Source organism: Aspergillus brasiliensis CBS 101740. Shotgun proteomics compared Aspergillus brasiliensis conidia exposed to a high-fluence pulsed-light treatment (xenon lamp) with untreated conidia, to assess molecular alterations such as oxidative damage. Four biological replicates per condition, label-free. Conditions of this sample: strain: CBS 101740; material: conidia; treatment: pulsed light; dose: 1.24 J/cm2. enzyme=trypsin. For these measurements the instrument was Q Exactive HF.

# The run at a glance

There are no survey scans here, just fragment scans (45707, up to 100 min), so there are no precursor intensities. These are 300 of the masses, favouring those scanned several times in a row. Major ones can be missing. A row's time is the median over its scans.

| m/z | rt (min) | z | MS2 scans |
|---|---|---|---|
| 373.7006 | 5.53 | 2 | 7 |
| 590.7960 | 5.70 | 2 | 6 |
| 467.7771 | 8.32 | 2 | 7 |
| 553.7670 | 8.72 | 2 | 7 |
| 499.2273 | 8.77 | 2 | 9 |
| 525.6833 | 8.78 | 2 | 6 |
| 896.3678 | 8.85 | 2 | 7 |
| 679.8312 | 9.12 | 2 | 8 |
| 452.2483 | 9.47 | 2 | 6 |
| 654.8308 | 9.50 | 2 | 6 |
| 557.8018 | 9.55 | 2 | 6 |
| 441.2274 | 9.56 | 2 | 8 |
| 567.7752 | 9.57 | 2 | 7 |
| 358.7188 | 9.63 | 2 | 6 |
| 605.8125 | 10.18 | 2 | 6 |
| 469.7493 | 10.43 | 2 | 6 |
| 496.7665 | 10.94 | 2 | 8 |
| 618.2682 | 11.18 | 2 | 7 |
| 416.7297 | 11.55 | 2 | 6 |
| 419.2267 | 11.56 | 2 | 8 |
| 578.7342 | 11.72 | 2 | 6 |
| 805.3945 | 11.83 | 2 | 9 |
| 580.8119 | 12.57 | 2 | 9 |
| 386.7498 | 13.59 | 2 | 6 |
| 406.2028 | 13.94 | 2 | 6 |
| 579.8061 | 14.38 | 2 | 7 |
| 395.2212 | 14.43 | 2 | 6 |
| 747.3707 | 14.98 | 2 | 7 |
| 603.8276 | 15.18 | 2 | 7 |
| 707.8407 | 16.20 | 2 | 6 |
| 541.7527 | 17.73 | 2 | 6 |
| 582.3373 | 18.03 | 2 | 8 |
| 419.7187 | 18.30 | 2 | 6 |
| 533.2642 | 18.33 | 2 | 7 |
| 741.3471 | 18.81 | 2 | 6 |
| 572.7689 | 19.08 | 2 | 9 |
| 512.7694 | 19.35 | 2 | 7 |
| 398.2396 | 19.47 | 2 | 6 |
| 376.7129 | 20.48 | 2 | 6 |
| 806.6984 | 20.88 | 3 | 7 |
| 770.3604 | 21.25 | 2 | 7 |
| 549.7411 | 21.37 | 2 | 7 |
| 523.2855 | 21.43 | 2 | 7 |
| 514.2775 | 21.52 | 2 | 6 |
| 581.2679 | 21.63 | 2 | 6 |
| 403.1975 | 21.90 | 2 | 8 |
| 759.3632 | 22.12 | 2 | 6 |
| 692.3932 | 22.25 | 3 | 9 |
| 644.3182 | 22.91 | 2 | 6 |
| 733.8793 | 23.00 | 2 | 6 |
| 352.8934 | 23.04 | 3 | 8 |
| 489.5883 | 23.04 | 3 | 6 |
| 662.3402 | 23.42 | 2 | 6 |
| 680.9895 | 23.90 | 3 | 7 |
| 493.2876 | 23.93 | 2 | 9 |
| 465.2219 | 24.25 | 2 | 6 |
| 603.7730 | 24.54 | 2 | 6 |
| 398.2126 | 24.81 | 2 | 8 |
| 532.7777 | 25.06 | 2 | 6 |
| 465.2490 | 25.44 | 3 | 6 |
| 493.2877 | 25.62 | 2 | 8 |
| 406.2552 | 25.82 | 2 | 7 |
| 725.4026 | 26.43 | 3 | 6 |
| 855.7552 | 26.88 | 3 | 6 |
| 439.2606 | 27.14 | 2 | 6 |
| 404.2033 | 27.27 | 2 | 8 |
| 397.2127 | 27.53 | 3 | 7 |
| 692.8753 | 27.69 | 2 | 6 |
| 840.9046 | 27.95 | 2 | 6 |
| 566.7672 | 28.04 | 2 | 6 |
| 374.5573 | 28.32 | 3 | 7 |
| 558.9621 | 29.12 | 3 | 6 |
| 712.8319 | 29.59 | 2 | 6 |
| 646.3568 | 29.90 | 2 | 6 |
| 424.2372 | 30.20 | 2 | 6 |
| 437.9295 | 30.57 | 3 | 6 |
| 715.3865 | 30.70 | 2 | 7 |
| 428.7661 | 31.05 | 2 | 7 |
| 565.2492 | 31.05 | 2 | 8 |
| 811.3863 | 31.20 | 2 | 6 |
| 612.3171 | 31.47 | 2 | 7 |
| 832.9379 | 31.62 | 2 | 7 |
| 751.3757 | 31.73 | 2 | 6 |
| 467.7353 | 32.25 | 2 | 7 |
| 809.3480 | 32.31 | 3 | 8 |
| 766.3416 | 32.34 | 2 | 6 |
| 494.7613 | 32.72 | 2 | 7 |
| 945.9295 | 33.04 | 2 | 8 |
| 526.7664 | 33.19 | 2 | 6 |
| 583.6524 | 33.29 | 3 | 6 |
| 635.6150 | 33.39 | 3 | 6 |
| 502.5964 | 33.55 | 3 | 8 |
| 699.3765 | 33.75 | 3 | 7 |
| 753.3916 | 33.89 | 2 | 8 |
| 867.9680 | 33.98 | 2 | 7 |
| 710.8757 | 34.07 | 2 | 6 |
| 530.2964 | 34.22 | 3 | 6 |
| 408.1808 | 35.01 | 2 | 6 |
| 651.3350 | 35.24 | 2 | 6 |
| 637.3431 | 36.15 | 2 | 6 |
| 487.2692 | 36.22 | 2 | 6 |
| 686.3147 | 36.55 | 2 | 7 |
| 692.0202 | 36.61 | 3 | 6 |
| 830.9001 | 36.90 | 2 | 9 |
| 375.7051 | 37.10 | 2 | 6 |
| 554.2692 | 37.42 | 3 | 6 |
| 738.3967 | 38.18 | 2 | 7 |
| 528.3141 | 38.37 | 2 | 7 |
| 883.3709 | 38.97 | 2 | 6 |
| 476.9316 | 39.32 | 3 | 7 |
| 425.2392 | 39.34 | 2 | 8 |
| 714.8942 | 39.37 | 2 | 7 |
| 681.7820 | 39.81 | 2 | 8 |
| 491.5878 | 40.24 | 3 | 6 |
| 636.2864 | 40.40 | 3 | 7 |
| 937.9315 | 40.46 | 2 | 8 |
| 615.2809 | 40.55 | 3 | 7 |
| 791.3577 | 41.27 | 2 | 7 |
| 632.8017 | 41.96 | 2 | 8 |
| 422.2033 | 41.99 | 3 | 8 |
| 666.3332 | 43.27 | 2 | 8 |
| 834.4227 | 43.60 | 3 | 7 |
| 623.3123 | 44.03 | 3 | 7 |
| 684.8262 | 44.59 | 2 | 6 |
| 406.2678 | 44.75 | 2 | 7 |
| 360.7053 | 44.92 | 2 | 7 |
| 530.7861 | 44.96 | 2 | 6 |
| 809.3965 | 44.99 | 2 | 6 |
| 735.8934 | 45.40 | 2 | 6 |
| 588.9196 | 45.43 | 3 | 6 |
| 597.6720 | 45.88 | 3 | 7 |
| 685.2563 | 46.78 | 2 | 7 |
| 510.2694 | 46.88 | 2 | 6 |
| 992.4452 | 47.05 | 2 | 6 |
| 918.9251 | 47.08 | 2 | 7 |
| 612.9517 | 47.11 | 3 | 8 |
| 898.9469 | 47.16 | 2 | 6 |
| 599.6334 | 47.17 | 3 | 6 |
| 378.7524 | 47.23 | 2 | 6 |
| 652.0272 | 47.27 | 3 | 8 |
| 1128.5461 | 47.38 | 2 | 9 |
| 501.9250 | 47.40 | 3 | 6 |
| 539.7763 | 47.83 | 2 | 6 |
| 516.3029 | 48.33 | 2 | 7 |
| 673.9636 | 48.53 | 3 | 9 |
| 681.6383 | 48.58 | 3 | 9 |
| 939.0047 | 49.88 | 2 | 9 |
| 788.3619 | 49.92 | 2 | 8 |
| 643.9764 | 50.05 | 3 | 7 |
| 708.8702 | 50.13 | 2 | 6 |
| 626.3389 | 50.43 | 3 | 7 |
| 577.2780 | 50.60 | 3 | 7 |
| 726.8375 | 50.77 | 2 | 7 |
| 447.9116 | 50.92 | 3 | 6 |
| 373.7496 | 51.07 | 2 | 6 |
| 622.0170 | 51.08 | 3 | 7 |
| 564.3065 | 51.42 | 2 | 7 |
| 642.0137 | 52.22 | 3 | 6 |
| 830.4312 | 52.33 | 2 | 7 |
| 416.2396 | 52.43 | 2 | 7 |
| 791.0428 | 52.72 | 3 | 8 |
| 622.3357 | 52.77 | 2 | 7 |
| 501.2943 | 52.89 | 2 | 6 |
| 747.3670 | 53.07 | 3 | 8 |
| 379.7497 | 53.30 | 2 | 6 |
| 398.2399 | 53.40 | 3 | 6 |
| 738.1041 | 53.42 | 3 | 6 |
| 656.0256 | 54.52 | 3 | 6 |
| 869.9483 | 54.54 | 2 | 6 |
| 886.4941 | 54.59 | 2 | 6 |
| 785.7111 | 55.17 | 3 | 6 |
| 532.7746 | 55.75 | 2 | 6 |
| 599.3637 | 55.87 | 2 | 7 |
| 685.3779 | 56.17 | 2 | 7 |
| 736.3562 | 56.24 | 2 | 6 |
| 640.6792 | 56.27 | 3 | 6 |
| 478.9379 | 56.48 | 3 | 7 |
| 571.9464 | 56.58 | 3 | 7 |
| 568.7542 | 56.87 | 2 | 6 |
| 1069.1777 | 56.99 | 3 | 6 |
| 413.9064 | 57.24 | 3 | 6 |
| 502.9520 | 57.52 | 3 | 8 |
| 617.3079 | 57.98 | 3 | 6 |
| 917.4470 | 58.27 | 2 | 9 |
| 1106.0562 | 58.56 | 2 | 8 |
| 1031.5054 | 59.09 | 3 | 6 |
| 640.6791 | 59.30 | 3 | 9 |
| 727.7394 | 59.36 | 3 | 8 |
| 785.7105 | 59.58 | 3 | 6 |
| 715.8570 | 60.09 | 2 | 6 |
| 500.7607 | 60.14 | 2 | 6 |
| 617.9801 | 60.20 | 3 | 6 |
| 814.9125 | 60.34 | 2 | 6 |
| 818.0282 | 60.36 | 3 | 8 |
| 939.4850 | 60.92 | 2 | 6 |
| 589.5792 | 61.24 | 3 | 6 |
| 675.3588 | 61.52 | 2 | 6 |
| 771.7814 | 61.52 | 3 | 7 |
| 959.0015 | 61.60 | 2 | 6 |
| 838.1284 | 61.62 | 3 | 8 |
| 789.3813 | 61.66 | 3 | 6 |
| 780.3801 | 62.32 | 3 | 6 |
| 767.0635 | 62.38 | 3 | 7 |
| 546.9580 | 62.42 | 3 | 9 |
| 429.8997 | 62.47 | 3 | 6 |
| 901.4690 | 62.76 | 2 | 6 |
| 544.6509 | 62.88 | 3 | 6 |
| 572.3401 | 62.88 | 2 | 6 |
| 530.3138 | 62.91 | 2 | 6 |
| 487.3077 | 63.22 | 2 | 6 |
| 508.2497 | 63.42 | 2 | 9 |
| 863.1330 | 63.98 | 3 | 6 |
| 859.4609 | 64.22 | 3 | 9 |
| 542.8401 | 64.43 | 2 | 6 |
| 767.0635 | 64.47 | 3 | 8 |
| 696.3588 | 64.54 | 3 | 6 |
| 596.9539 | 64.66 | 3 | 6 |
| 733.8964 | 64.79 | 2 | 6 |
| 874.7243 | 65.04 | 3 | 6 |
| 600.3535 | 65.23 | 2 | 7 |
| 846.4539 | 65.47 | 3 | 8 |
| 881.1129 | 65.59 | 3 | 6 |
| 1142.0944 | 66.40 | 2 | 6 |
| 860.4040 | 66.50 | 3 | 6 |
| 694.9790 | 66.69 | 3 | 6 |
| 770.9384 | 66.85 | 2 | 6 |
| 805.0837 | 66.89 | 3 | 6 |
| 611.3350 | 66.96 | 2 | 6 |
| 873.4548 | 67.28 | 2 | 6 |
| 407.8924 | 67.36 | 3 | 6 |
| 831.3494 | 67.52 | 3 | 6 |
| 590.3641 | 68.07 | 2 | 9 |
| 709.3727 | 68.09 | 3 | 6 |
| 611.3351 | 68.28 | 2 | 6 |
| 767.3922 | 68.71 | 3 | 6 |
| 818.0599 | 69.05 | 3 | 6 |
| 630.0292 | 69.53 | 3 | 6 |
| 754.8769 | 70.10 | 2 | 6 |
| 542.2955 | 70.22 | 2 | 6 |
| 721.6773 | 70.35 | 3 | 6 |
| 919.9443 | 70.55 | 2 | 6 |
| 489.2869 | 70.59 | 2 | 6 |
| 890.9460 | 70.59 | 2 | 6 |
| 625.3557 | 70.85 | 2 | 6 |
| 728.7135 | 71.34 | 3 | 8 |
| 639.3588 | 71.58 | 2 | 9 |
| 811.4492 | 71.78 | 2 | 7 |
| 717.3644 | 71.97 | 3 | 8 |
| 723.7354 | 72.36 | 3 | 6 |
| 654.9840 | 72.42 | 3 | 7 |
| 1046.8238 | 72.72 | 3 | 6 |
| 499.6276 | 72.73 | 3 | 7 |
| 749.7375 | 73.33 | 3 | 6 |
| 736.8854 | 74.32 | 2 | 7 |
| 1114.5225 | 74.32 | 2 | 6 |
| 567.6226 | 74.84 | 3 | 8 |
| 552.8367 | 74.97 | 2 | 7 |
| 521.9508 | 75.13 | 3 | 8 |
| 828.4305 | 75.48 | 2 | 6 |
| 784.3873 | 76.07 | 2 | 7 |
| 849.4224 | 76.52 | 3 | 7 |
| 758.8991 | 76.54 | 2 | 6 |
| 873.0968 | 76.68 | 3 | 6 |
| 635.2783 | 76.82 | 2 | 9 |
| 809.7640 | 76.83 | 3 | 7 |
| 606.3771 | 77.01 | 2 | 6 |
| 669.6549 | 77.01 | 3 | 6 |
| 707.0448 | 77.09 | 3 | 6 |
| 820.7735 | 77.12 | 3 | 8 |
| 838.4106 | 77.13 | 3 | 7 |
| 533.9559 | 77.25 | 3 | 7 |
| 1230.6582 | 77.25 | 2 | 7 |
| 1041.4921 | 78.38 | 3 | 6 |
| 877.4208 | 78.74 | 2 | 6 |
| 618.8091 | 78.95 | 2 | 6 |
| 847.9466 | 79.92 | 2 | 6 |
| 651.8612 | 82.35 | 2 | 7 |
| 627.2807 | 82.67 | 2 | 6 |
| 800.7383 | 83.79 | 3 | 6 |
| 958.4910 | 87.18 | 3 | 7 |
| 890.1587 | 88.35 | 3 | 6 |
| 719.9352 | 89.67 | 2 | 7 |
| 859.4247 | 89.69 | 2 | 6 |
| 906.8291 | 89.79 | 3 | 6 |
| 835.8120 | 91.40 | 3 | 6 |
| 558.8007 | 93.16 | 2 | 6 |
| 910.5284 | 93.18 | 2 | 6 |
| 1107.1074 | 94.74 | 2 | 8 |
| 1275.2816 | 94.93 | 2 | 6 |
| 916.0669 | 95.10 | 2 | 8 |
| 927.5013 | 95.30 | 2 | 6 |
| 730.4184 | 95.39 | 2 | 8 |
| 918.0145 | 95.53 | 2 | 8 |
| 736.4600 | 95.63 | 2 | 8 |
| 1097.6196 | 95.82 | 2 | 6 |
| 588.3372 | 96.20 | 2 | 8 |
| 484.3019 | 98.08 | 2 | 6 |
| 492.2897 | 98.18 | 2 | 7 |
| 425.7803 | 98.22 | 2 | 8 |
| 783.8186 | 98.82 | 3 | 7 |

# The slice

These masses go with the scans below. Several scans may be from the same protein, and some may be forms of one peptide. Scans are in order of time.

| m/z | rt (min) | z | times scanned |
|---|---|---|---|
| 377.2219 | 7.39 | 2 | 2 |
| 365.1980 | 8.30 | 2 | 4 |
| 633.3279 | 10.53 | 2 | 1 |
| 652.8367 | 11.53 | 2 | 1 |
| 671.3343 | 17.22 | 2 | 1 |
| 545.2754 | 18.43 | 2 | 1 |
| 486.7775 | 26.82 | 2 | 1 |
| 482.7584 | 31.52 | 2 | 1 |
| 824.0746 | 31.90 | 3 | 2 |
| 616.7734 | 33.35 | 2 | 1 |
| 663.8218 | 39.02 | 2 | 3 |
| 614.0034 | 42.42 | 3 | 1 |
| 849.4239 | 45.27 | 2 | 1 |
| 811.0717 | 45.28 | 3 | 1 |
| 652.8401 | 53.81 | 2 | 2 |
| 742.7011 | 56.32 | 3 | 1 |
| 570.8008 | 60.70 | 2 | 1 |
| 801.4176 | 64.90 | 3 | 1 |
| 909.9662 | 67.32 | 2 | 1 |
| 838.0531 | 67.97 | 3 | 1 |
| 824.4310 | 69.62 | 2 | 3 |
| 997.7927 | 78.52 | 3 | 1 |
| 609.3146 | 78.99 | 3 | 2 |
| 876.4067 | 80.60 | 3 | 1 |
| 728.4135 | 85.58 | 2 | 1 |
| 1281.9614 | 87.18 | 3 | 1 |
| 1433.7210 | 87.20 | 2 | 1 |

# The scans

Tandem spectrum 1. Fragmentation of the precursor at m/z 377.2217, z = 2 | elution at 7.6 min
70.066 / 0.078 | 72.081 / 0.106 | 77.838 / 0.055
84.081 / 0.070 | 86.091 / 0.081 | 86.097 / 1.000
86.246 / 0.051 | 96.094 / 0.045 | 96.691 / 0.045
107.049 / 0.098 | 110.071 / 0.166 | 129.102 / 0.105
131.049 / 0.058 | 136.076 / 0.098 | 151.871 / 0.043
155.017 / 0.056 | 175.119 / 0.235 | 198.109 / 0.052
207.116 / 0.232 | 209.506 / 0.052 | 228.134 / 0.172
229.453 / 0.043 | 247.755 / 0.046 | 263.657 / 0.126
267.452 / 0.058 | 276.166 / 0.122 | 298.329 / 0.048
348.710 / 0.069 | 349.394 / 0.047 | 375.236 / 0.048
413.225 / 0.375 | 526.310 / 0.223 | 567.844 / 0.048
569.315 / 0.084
Candidates, best first:
1. GGLIHTR (secure)
Source protein: D-lactate dehydrogenase (ASPBRDRAFT_39709, A0A1L9US50)
Ions assigned:
* 86.097 = imm(L/I)
* 110.071 = imm(H)
* 175.119 = y1
* 228.134 = b3
* 263.657 = y4++
* 276.166 = y2
* 348.710 = y6++
* 413.225 = y3
* 526.310 = y4

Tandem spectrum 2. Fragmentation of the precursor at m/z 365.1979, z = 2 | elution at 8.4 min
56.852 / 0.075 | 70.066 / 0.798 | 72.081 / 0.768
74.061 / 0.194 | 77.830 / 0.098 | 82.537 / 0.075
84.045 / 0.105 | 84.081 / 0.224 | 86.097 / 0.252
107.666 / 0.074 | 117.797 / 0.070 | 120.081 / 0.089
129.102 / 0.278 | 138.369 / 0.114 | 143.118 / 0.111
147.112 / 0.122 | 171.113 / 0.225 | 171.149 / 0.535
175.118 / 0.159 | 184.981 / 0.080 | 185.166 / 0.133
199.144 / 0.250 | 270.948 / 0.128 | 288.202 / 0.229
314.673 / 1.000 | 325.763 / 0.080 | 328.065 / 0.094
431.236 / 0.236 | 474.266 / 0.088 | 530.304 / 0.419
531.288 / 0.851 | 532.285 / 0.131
Candidates, best first:
1. TPGGELR (secure)
Source protein: Ribosomal protein L34Ae (ASPBRDRAFT_123977, A0A1L9UM78)
Ions assigned:
* 70.066 = imm(P)
* 74.061 = a1
* 84.045 = imm(E-H2O)
* 86.097 = imm(L/I)
* 171.113 = a2
* 175.118 = y1
* 288.202 = y2
* 314.673 = y6++
* 474.266 = y4
* 531.288 = y5

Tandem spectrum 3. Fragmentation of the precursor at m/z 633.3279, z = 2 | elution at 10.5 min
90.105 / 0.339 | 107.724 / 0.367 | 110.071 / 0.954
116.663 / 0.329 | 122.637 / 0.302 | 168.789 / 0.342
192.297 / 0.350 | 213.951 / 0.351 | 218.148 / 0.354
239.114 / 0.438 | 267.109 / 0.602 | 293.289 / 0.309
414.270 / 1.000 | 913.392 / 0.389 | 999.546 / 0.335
Candidates, best first:
1. HETGGELQPVAK (probable)
Source protein: Protein transport protein SEC31 (ASPBRDRAFT_39048, A0A1L9UYA8)
Ions assigned:
* 110.071 = imm(H)
* 218.148 = y2
* 239.114 = a2
* 267.109 = b2
* 414.270 = y4
* 999.546 = y10

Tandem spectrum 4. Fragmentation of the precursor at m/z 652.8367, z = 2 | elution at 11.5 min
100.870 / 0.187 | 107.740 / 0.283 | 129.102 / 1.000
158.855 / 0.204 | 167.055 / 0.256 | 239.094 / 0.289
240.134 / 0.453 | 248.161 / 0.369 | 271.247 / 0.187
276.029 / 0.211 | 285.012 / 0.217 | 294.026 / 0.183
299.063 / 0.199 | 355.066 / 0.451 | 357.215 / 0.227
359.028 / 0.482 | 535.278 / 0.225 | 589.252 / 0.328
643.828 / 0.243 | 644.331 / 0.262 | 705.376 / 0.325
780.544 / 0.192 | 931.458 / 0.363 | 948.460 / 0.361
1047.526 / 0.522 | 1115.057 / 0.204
Candidates, best first:
1. EKVQDGLTGETK (probable)
Source protein: Protein kinase domain-containing protein (ASPBRDRAFT_198794, A0A1L9UC55)
Ions assigned:
* 129.102 = y1-H2O
* 240.134 = b2-H2O
* 248.161 = y2
* 357.215 = b3
* 535.278 = y5
* 643.828 = parent-H2O++
* 644.331 = parent-NH3++
* 705.376 = y7
* 948.460 = y9
* 1047.526 = y10

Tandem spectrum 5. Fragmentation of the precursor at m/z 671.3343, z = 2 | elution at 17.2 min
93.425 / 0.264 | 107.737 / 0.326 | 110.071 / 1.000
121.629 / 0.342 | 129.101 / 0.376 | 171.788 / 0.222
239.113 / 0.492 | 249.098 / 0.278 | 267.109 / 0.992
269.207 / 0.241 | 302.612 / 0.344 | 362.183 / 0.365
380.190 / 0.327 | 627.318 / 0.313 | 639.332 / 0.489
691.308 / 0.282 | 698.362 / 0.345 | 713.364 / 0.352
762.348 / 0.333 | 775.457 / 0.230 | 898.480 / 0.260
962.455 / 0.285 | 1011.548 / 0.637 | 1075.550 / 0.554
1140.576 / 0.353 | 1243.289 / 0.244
Candidates, best first:
1. HELSIAPAM(ox)NSR (probable)
Source protein: Protein kinase domain-containing protein (ASPBRDRAFT_198794, A0A1L9UC55)
Ions assigned:
* 110.071 = imm(H)
* 239.113 = a2
* 249.098 = b2-H2O
* 267.109 = b2
* 362.183 = b3-H2O
* 380.190 = b3
* 627.318 = y6-CH4SO
* 639.332 = parent-CH4SO++
* 691.308 = y6
* 762.348 = y7
* 962.455 = y9
* 1011.548 = y10-CH4SO
* 1075.550 = y10

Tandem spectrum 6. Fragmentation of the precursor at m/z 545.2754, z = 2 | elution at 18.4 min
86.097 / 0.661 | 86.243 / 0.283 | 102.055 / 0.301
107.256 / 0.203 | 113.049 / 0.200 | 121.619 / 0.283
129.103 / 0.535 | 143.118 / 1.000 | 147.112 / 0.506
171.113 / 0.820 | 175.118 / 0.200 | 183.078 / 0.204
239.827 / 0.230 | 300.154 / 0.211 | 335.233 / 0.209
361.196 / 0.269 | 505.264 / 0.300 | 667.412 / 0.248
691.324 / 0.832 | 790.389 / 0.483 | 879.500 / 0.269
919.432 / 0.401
Candidates, best first:
1. GIEVGESAAEK (secure)
Source protein: LEA domain protein (ASPBRDRAFT_117972, A0A1L9UWK3)
Ions assigned:
* 86.097 = imm(L/I)
* 102.055 = imm(E)
* 129.103 = y1-H2O
* 143.118 = a2
* 147.112 = y1
* 171.113 = b2
* 300.154 = b3
* 505.264 = y5
* 691.324 = y7
* 790.389 = y8
* 919.432 = y9

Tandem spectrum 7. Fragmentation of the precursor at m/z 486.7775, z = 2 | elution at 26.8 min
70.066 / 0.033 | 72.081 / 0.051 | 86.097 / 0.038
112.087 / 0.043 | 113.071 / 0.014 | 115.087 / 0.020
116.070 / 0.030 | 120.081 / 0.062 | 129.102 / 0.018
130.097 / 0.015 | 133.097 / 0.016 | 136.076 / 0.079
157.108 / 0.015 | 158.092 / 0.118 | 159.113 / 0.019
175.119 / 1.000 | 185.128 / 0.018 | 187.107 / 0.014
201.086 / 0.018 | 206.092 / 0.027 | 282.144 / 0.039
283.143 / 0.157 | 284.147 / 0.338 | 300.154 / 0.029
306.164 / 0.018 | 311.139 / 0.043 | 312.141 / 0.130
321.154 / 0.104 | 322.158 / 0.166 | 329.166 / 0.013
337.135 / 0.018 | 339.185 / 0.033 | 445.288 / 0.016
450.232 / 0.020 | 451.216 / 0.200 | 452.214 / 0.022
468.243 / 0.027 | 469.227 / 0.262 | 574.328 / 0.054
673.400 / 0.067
Candidates, best first:
1. (ac)-ASVVEAAKR (secure)
Source protein: Ribose-5-phosphate isomerase (ASPBRDRAFT_36695, A0A1L9V0L3)
Ions assigned:
* 72.081 = imm(V)
* 112.087 = imm(R-NH3)
* 157.108 = y1-H2O
* 158.092 = y1-NH3
* 159.113 = int(SV-CO)
* 175.119 = y1
* 187.107 = int(SV)
* 201.086 = b2
* 282.144 = b3-H2O
* 300.154 = b3
* 445.288 = y4
* 574.328 = y5
* 673.400 = y6

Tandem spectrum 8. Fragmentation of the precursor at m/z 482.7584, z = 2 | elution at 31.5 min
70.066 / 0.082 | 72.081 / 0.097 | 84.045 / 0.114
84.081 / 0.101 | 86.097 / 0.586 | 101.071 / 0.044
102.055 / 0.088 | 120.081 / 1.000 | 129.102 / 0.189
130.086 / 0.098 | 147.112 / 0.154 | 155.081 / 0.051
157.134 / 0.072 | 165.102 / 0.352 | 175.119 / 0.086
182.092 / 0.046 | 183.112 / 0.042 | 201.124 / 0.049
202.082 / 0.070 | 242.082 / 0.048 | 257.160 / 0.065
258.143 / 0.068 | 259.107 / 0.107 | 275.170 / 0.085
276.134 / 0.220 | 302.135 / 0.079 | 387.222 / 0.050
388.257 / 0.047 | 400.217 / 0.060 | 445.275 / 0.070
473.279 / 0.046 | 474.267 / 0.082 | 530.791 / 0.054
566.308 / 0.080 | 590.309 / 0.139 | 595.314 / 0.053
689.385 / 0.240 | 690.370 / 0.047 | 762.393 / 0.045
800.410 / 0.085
Candidates, best first:
1. FQVSDIQK (secure)
Source protein: NAD-dependent epimerase/dehydratase domain-containing protein (ASPBRDRAFT_666527, A0A1L9U3A9)
Ions assigned:
* 72.081 = imm(V)
* 84.045 = imm(Q-NH3)
* 84.081 = imm(K-NH3)
* 86.097 = imm(L/I)
* 101.071 = imm(Q)
* 120.081 = imm(F)
* 129.102 = y1-H2O
* 130.086 = y1-NH3
* 147.112 = y1
* 257.160 = y2-H2O
* 258.143 = y2-NH3
* 259.107 = b2-NH3
* 275.170 = y2
* 276.134 = b2
* 302.135 = int(VSD)
* 388.257 = y3
* 400.217 = y7-H2O++
* 590.309 = y5
* 689.385 = y6
* 800.410 = y7-NH3

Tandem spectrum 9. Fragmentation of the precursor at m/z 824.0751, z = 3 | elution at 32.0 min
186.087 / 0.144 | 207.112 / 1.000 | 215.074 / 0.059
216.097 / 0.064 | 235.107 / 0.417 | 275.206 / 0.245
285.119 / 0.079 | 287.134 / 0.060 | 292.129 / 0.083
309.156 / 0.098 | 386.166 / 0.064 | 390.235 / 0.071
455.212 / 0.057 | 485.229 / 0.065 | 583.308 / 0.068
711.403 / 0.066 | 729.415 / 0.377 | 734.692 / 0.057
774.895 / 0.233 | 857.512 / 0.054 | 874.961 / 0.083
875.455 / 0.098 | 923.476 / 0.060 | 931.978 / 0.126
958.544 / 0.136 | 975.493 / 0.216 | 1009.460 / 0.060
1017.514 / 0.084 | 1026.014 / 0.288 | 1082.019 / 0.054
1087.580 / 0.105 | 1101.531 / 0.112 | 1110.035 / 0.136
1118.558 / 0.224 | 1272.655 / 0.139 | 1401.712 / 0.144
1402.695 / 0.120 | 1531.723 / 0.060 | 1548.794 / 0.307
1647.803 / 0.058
Candidates, best first:
1. AYGQTSNTVFENAETKPLEDKK (secure)
Source protein: ATP synthase subunit gamma (ASPBRDRAFT_52976, A0A1L9UTK2)
Ions assigned:
* 186.087 = int(GQ)
* 207.112 = a2
* 216.097 = int(NT)
* 235.107 = b2
* 275.206 = y2
* 287.134 = int(GQT)
* 292.129 = b3
* 390.235 = y3
* 455.212 = int(PLED)
* 583.308 = int(PLEDK)
* 711.403 = y6-H2O
* 729.415 = y6
* 774.895 = y13++
* 857.512 = y7
* 874.961 = y15++
* 923.476 = y16-NH3++
* 931.978 = y16++
* 958.544 = y8
* 975.493 = y17++
* 1017.514 = y18-NH3++
* 1026.014 = y18++
* 1087.580 = y9
* 1110.035 = y20-NH3++
* 1118.558 = y20++
* 1272.655 = y11
* 1401.712 = y12
* 1548.794 = y13

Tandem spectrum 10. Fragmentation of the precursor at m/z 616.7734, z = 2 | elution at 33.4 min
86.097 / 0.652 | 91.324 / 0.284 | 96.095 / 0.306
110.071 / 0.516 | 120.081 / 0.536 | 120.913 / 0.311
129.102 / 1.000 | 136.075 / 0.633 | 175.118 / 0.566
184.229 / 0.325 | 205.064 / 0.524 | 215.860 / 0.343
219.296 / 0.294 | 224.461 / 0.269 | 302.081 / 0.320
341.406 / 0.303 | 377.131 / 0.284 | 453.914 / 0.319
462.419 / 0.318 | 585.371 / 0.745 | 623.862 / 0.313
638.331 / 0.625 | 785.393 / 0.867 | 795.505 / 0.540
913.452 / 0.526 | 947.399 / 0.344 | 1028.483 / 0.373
Candidates, best first:
1. M(ox)GDGAFSNVYR (secure)
Source protein: Protein kinase domain-containing protein (ASPBRDRAFT_124368, A0A1L9UMA7)
Ions assigned:
* 120.081 = imm(F)
* 136.075 = imm(Y)
* 175.118 = y1
* 205.064 = b2
* 302.081 = b3-H2O
* 638.331 = y5
* 785.393 = y6
* 913.452 = y8
* 1028.483 = y9

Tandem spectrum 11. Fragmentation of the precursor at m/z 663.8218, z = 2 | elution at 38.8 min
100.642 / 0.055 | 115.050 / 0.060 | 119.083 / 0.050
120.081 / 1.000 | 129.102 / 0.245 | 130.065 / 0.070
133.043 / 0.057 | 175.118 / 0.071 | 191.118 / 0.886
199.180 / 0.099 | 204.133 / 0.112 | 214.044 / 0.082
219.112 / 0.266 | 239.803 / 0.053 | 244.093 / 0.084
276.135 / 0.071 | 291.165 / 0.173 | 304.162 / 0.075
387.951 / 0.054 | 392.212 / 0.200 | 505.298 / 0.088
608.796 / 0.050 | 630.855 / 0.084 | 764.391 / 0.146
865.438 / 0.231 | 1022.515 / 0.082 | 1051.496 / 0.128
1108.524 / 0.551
Candidates, best first:
1. FQSMSVEELTR (uncertain)
Source protein: Nucleolar 27S pre-rRNA processing Urb2/Npa2 C-terminal domain-containing protein (ASPBRDRAFT_28806, A0A1L9UPK9), if the peptide is right
Ions assigned:
* 120.081 = imm(F)
* 175.118 = y1
* 276.135 = b2
* 1051.496 = b9

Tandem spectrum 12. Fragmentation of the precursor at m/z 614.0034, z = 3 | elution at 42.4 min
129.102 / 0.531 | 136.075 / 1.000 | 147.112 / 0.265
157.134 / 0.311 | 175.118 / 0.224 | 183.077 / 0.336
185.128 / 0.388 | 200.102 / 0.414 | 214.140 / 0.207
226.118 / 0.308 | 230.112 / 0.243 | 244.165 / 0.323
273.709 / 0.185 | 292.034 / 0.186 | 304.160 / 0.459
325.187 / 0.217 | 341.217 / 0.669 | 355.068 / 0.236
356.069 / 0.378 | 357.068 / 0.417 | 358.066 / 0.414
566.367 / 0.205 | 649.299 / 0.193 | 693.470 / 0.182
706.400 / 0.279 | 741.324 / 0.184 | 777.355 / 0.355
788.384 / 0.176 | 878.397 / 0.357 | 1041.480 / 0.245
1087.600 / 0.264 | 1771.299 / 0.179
Candidates, best first:
1. AQTQPQVSSFSLPKPPK (probable)
Source protein: Protein transport protein SEC31 (ASPBRDRAFT_39048, A0A1L9UYA8)
Ions assigned:
* 129.102 = y1-H2O
* 147.112 = y1
* 183.077 = b2-NH3
* 200.102 = b2
* 244.165 = y2
* 325.187 = int(PQV)
* 341.217 = y3
* 566.367 = y5
* 706.400 = y13++
* 1087.600 = y10

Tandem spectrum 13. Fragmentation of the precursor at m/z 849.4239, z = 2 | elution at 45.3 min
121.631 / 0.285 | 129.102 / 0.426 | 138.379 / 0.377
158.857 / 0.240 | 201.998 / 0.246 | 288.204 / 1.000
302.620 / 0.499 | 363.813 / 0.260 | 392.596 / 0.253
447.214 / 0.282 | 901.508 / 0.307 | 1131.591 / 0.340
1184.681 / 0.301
Candidates, best first:
1. STETFETALKEGDLR with an M+1 precursor (uncertain)
Source protein: Protein transport protein SEC31 (ASPBRDRAFT_39048, A0A1L9UYA8), if the peptide is right
Ions assigned:
* 288.204 = y2
* 901.508 = y8
* 1131.591 = y10

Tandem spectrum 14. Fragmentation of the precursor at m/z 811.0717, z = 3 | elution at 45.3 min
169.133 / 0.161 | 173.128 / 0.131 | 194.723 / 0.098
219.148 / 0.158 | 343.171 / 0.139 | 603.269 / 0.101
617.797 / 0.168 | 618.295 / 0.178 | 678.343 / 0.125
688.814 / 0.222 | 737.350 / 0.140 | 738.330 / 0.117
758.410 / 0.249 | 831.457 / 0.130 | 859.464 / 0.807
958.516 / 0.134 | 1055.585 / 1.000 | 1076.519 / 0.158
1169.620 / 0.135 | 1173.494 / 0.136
Candidates, best first:
1. EGRPYTEKDWNPVTAEQAIAR (probable)
Source protein: NAD-dependent epimerase/dehydratase domain-containing protein (ASPBRDRAFT_666527, A0A1L9U3A9)
Ions assigned:
* 343.171 = b3
* 688.814 = b11++
* 737.350 = b12++
* 758.410 = y7
* 859.464 = y8
* 958.516 = y9
* 1055.585 = y10
* 1076.519 = b9
* 1169.620 = y11

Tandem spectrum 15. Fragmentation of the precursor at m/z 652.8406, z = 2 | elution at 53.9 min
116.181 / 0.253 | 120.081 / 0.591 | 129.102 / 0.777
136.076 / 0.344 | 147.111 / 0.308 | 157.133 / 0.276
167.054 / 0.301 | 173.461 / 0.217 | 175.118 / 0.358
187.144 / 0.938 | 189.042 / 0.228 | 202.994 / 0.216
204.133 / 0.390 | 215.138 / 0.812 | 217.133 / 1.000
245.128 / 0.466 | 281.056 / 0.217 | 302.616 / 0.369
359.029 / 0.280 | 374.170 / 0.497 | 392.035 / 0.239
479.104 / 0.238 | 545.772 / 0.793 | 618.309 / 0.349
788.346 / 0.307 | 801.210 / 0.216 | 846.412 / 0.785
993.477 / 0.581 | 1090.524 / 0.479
Candidates, best first:
1. ITPFEVDEAVGK (secure)
Source protein: Protein transport protein SEC31 (ASPBRDRAFT_39048, A0A1L9UYA8)
Ions assigned:
* 120.081 = imm(F)
* 129.102 = y1-H2O
* 147.111 = y1
* 187.144 = a2
* 204.133 = y2
* 215.138 = b2
* 217.133 = int(PF-CO)
* 245.128 = int(PF)
* 374.170 = int(PFE)
* 545.772 = y10++
* 618.309 = y6
* 846.412 = y8
* 993.477 = y9
* 1090.524 = y10

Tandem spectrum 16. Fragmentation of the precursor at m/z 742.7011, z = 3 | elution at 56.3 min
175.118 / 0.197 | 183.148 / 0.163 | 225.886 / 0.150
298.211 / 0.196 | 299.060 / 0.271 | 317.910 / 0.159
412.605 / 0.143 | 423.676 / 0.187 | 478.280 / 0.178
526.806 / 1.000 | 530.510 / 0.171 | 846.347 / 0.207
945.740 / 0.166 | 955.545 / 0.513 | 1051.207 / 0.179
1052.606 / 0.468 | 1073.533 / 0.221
Candidates, best first:
1. QTDEATEAAADAPPLATPLSTR (uncertain)
Source protein: Protein kinase domain-containing protein (ASPBRDRAFT_124368, A0A1L9UMA7), if the peptide is right
Ions assigned:
* 175.118 = y1
* 478.280 = y9++
* 526.806 = y10++
* 846.347 = b8
* 955.545 = y9
* 1052.606 = y10

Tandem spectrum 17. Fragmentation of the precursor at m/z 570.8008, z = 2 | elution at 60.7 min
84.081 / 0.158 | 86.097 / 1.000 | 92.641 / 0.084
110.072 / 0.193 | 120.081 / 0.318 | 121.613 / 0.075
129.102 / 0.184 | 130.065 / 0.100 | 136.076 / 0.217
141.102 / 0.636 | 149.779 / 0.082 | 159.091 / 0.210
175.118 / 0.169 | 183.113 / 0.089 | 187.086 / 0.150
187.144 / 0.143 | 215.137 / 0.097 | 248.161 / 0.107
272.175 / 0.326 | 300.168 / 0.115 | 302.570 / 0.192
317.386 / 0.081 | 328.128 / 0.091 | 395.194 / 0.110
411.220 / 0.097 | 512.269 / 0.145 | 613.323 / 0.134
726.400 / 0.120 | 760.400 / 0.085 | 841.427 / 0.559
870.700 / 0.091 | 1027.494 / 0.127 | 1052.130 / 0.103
Candidates, best first:
1. LWDLTTYTK (secure)
Source protein: Histone acetyltransferase type B subunit 2 (ASPBRDRAFT_45728, A0A1L9UCN1)
Ions assigned:
* 84.081 = imm(K-NH3)
* 86.097 = imm(L/I)
* 129.102 = y1-H2O
* 136.076 = imm(Y)
* 159.091 = imm(W)
* 187.144 = int(LT-CO)
* 215.137 = int(LT)
* 248.161 = y2
* 272.175 = a2
* 300.168 = b2
* 411.220 = y3
* 512.269 = y4
* 613.323 = y5
* 726.400 = y6
* 841.427 = y7
* 1027.494 = y8

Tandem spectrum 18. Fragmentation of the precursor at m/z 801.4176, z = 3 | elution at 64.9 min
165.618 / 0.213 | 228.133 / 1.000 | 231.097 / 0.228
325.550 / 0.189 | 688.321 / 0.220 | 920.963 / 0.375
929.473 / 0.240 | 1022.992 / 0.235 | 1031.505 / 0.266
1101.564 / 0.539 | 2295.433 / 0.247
Candidates, best first:
1. INLPSESSTTATVTASALAQHFR (uncertain)
Source protein: SnoaL-like domain-containing protein (ASPBRDRAFT_592329, A0A1L9UGU8), if the peptide is right
Ions assigned:
* 228.133 = b2
* 929.473 = b9
* 1022.992 = y20-NH3++
* 1031.505 = y20++
* 1101.564 = b11

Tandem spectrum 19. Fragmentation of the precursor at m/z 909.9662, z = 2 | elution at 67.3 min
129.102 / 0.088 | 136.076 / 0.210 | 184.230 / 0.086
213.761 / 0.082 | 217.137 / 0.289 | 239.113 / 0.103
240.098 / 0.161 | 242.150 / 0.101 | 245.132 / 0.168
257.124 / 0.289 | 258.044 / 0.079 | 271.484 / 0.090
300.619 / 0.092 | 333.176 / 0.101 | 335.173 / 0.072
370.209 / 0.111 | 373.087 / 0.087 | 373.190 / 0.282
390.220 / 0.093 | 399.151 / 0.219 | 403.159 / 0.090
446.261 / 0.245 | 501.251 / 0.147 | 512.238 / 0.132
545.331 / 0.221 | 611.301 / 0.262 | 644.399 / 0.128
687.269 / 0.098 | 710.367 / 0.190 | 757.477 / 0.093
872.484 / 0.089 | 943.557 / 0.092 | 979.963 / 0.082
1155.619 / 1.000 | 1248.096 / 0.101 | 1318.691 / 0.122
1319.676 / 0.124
Candidates, best first:
1. MLQQYPDADIVVLGEK (secure)
Source protein: ATP synthase subunit gamma (ASPBRDRAFT_52976, A0A1L9UTK2)
Ions assigned:
* 129.102 = y1-H2O
* 136.076 = imm(Y)
* 217.137 = a2
* 242.150 = int(LQ)
* 245.132 = b2
* 257.124 = int(QQ)
* 333.176 = y3
* 370.209 = int(LQQ)
* 373.190 = b3
* 399.151 = int(PDAD)
* 446.261 = y4
* 501.251 = b4
* 512.238 = int(PDADI)
* 545.331 = y5
* 611.301 = int(PDADIV)
* 644.399 = y6
* 757.477 = y7
* 1155.619 = y11
* 1318.691 = y12

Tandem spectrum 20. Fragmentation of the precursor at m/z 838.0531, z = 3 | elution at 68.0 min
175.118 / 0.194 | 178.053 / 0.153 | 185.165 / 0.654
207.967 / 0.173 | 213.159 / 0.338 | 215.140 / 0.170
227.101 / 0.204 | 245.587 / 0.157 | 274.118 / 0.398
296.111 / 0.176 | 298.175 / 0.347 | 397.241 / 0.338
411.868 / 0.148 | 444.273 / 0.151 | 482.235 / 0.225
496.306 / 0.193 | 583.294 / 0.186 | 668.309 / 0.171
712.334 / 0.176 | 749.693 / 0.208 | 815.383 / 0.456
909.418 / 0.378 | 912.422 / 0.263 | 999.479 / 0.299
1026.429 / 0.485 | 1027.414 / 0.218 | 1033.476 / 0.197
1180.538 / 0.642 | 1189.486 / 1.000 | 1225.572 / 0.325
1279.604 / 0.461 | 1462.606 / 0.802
Candidates, best first:
1. LYGGGHMVPMDQPESSLEFFNR with an M+1 precursor (probable)
Source protein: Carboxypeptidase (ASPBRDRAFT_148929, A0A1L9UNY5)
Ions assigned:
* 175.118 = y1
* 583.294 = y4
* 668.309 = y11-H2O++
* 712.334 = y5
* 815.383 = b8
* 912.422 = b9
* 999.479 = y8
* 1225.572 = y10

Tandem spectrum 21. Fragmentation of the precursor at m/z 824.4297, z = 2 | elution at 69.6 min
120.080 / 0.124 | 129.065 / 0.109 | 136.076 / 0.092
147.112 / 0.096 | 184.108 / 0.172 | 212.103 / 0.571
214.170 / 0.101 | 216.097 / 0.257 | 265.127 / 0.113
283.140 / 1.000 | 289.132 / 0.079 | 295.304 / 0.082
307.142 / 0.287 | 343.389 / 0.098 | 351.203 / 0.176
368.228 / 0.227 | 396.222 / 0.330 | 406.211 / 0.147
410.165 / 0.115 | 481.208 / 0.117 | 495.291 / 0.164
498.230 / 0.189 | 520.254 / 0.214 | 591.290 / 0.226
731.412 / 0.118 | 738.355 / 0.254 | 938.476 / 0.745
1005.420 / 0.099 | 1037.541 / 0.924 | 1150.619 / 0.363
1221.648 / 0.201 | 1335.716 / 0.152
Candidates, best first:
1. TNPNAIVLSFANVC(cam)K (secure)
Source protein: ATP synthase subunit gamma (ASPBRDRAFT_52976, A0A1L9UTK2)
Ions assigned:
* 120.080 = imm(F)
* 147.112 = y1
* 184.108 = int(NP-CO)
* 212.103 = int(NP)
* 216.097 = b2
* 283.140 = int(PNA)
* 289.132 = y2-H2O
* 307.142 = y2
* 396.222 = int(PNAI)
* 406.211 = y3
* 410.165 = b4-NH3
* 495.291 = int(PNAIV)
* 498.230 = b5
* 520.254 = y4
* 591.290 = y5
* 738.355 = y6
* 938.476 = y8
* 1037.541 = y9
* 1150.619 = y10
* 1335.716 = y12

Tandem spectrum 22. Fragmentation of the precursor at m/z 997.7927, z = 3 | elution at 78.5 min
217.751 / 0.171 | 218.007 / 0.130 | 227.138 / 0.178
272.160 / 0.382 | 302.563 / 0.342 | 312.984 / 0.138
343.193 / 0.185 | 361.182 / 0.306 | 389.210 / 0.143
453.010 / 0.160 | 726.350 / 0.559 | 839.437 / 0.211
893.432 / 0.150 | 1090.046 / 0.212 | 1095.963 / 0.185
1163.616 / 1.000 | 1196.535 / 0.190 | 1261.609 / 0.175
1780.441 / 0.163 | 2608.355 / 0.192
Candidates, best first:
1. SALAQEEAEEFSGEFSDPINIHLDGER with an M+1 precursor (probable)
Source protein: Ras-related protein Rab7 (ASPBRDRAFT_133696, A0A1L9U945)
Ions assigned:
* 272.160 = b3
* 343.193 = b4
* 361.182 = y3
* 726.350 = y6
* 839.437 = y7
* 893.432 = y16++
* 1163.616 = y10
* 1261.609 = y11-NH3

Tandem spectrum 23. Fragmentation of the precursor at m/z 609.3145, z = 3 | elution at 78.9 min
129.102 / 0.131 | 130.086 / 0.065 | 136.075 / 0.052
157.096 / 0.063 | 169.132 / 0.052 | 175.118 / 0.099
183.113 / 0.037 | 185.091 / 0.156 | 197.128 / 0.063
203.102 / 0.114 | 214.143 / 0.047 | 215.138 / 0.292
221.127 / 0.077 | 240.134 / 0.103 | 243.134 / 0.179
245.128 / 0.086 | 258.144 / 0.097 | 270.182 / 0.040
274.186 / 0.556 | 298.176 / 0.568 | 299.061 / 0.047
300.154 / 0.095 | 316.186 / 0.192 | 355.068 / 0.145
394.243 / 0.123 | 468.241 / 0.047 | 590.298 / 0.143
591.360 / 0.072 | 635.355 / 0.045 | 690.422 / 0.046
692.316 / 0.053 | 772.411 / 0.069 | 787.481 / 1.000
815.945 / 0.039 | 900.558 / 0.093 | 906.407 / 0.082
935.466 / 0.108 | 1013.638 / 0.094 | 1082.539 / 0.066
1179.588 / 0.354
Candidates, best first:
1. IEGVTFPFYHFVDVR (secure)
Source protein: NAD-dependent epimerase/dehydratase domain-containing protein (ASPBRDRAFT_666527, A0A1L9U3A9)
Ions assigned:
* 136.075 = imm(Y)
* 175.118 = y1
* 215.138 = a2
* 240.134 = int(GVT-H2O)
* 243.134 = b2
* 258.144 = int(GVT)
* 274.186 = y2
* 300.154 = b3
* 468.241 = y7++
* 590.298 = y9++
* 635.355 = y5
* 692.316 = int(PFYHF)
* 772.411 = y6
* 935.466 = y7
* 1082.539 = y8
* 1179.588 = y9
Likely also present: TTLLPVAVFVR/2 at m/z 608.38, with b2 203.102, b3 316.186, y5 591.360, y6 690.422, y7 787.481, y8 900.558

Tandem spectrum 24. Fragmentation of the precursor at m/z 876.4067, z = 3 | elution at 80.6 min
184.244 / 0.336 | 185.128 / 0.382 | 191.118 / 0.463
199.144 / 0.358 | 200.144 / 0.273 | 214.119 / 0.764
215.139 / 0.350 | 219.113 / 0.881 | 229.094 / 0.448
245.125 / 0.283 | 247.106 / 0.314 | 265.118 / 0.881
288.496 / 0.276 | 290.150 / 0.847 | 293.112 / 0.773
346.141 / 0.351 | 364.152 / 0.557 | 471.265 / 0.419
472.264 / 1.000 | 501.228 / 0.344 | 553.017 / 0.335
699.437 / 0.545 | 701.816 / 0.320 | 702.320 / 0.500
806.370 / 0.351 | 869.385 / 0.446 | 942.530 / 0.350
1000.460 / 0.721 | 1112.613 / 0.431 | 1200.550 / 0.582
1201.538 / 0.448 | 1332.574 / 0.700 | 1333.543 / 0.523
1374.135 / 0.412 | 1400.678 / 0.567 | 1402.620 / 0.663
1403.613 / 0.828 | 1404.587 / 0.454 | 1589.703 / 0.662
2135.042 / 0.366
Candidates, best first:
1. EYALANNLFWAMAEGHAC(cam)EISAR with an M+3 precursor (favoured)
2. EYALAN(deam)NLFWAMAEGHAC(cam)EISAR with an M+2 precursor (outside chance)
3. EYALANN(deam)LFWAMAEGHAC(cam)EISAR with an M+2 precursor (outside chance)
Source protein: ATP synthase subunit gamma (ASPBRDRAFT_52976, A0A1L9UTK2)
Ions assigned for the first candidate:
* 265.118 = a2
* 293.112 = b2
* 346.141 = b3-H2O
* 364.152 = b3
* 701.816 = y13++
* 702.320 = y13++ M+1
* 806.370 = y7
* 869.385 = parent-H2O+++
* 1000.460 = y9
* 1200.550 = y11
* 1402.620 = y13
* 1403.613 = y13 M+1

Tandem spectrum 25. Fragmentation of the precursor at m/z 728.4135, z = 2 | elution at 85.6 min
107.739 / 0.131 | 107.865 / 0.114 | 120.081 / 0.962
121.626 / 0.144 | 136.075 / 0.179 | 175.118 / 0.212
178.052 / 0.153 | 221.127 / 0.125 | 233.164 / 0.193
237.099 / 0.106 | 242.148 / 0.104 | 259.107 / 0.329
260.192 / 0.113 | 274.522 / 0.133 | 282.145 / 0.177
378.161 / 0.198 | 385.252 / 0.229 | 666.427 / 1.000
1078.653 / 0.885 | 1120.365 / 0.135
Candidates, best first:
1. (ac)-SFTPTTLPALPLR (probable)
Source protein: SnoaL-like domain-containing protein (ASPBRDRAFT_592329, A0A1L9UGU8)
Ions assigned:
* 120.081 = imm(F)
* 175.118 = y1
* 259.107 = b2-H2O
* 378.161 = b3
* 385.252 = y3
* 666.427 = y6
* 1078.653 = y10

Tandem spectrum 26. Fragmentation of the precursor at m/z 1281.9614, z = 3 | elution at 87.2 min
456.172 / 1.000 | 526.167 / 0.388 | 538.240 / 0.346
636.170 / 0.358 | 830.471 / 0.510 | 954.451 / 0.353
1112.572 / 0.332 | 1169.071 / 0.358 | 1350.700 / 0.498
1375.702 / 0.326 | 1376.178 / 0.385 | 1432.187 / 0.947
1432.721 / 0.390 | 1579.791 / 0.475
Candidates, best first:
1. NDPENDPVVLWLN(deam)GGPGC(cam)SSLTGLFMELGPSSINKK (uncertain)
Source protein: Carboxypeptidase (ASPBRDRAFT_148929, A0A1L9UNY5), if the peptide is right
Ions assigned:
* 456.172 = b4
* 830.471 = y8
* 1169.071 = y23++
* 1350.700 = y12
* 1376.178 = y26++
* 1432.721 = y27++

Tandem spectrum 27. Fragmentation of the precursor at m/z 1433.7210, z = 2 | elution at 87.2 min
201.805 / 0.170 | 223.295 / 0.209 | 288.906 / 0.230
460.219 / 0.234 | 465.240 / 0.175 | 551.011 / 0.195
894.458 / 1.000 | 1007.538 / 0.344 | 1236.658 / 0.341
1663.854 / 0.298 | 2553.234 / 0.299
Candidates, best first:
1. DIPTFNDAQSIADQITQLPTDYASIK with an M+1 precursor (uncertain)
Source protein: ATP synthase subunit gamma (ASPBRDRAFT_52976, A0A1L9UTK2), if the peptide is right
Ions assigned:
* 460.219 = int(PTFN)
* 894.458 = y8
* 1007.538 = y9
* 1236.658 = y11
* 1663.854 = y15

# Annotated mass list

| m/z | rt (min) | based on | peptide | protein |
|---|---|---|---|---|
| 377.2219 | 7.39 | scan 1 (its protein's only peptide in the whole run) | GGLIHTR | D-lactate dehydrogenase (A0A1L9US50) (rests on one peptide) |
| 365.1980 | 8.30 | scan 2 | TPGGELR | Ribosomal protein L34Ae (A0A1L9UM78) |
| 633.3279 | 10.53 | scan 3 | HETGGELQPVAK | Protein transport protein SEC31 (A0A1L9UYA8) |
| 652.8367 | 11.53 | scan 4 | EKVQDGLTGETK | Protein kinase domain-containing protein (A0A1L9UC55) |
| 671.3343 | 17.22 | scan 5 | HELSIAPAM(ox)NSR | Protein kinase domain-containing protein (A0A1L9UC55) |
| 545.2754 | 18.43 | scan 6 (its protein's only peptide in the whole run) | GIEVGESAAEK | LEA domain protein (A0A1L9UWK3) (rests on one peptide) |
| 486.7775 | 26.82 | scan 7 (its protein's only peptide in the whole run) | (ac)-ASVVEAAKR | Ribose-5-phosphate isomerase (A0A1L9V0L3) (rests on one peptide) |
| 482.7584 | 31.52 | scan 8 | FQVSDIQK | NAD-dependent epimerase/dehydratase domain-containing protein (A0A1L9U3A9) |
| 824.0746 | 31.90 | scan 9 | AYGQTSNTVFENAETKPLEDKK | ATP synthase subunit gamma (A0A1L9UTK2) |
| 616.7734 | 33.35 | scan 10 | M(ox)GDGAFSNVYR | Protein kinase domain-containing protein (A0A1L9UMA7) |
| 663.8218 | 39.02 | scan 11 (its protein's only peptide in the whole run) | FQSMSVEELTR (uncertain) | Nucleolar 27S pre-rRNA processing Urb2/Npa2 C-terminal domain-containing protein (A0A1L9UPK9), if the peptide is right (rests on one peptide) |
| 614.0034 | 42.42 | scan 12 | AQTQPQVSSFSLPKPPK | Protein transport protein SEC31 (A0A1L9UYA8) |
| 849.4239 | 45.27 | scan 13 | STETFETALKEGDLR with an M+1 precursor (uncertain) | Protein transport protein SEC31 (A0A1L9UYA8), if the peptide is right |
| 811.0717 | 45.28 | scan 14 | EGRPYTEKDWNPVTAEQAIAR | NAD-dependent epimerase/dehydratase domain-containing protein (A0A1L9U3A9) |
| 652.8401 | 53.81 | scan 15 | ITPFEVDEAVGK | Protein transport protein SEC31 (A0A1L9UYA8) |
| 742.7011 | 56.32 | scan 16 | QTDEATEAAADAPPLATPLSTR (uncertain) | Protein kinase domain-containing protein (A0A1L9UMA7), if the peptide is right |
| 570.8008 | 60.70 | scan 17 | LWDLTTYTK | Histone acetyltransferase type B subunit 2 (A0A1L9UCN1) |
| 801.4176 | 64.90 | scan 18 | INLPSESSTTATVTASALAQHFR (uncertain) | SnoaL-like domain-containing protein (A0A1L9UGU8), if the peptide is right |
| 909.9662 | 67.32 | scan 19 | MLQQYPDADIVVLGEK | ATP synthase subunit gamma (A0A1L9UTK2) |
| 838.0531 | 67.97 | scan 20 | LYGGGHMVPMDQPESSLEFFNR with an M+1 precursor | Carboxypeptidase (A0A1L9UNY5) |
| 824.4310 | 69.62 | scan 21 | TNPNAIVLSFANVC(cam)K | ATP synthase subunit gamma (A0A1L9UTK2) |
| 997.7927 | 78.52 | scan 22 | SALAQEEAEEFSGEFSDPINIHLDGER with an M+1 precursor | Ras-related protein Rab7 (A0A1L9U945) |
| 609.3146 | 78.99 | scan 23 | IEGVTFPFYHFVDVR | NAD-dependent epimerase/dehydratase domain-containing protein (A0A1L9U3A9) |
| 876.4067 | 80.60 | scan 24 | EYALANNLFWAMAEGHAC(cam)EISAR with an M+3 precursor (uncertain) | ATP synthase subunit gamma (A0A1L9UTK2) |
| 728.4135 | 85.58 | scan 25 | (ac)-SFTPTTLPALPLR | SnoaL-like domain-containing protein (A0A1L9UGU8) |
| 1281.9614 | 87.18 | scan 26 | NDPENDPVVLWLN(deam)GGPGC(cam)SSLTGLFMELGPSSINKK (uncertain) | Carboxypeptidase (A0A1L9UNY5), if the peptide is right |
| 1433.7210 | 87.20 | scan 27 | DIPTFNDAQSIADQITQLPTDYASIK with an M+1 precursor (uncertain) | ATP synthase subunit gamma (A0A1L9UTK2), if the peptide is right |

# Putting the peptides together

- Scans 3, 12 and 15: 3 peptides of Protein transport protein SEC31 (ASPBRDRAFT_39048, A0A1L9UYA8). These scans cover residues 53-64, 357-373 and 406-417 of its 1269 residues. Scan 13 may belong here too.
- Scans 4 and 5: 2 peptides of Protein kinase domain-containing protein (ASPBRDRAFT_198794, A0A1L9UC55). These scans cover residues 20-31 and 350-361 of its 394 residues.
- Scans 8, 14 and 23: 3 peptides of NAD-dependent epimerase/dehydratase domain-containing protein (ASPBRDRAFT_666527, A0A1L9U3A9). These scans cover residues 95-102, 149-169 and 241-255 of its 361 residues.
- Scans 9, 19, 21 and 24: 4 peptides of ATP synthase subunit gamma (ASPBRDRAFT_52976, A0A1L9UTK2). These scans cover residues 71-92, 119-134, 142-156 and 228-250 of its 297 residues. Scan 27 may belong here too.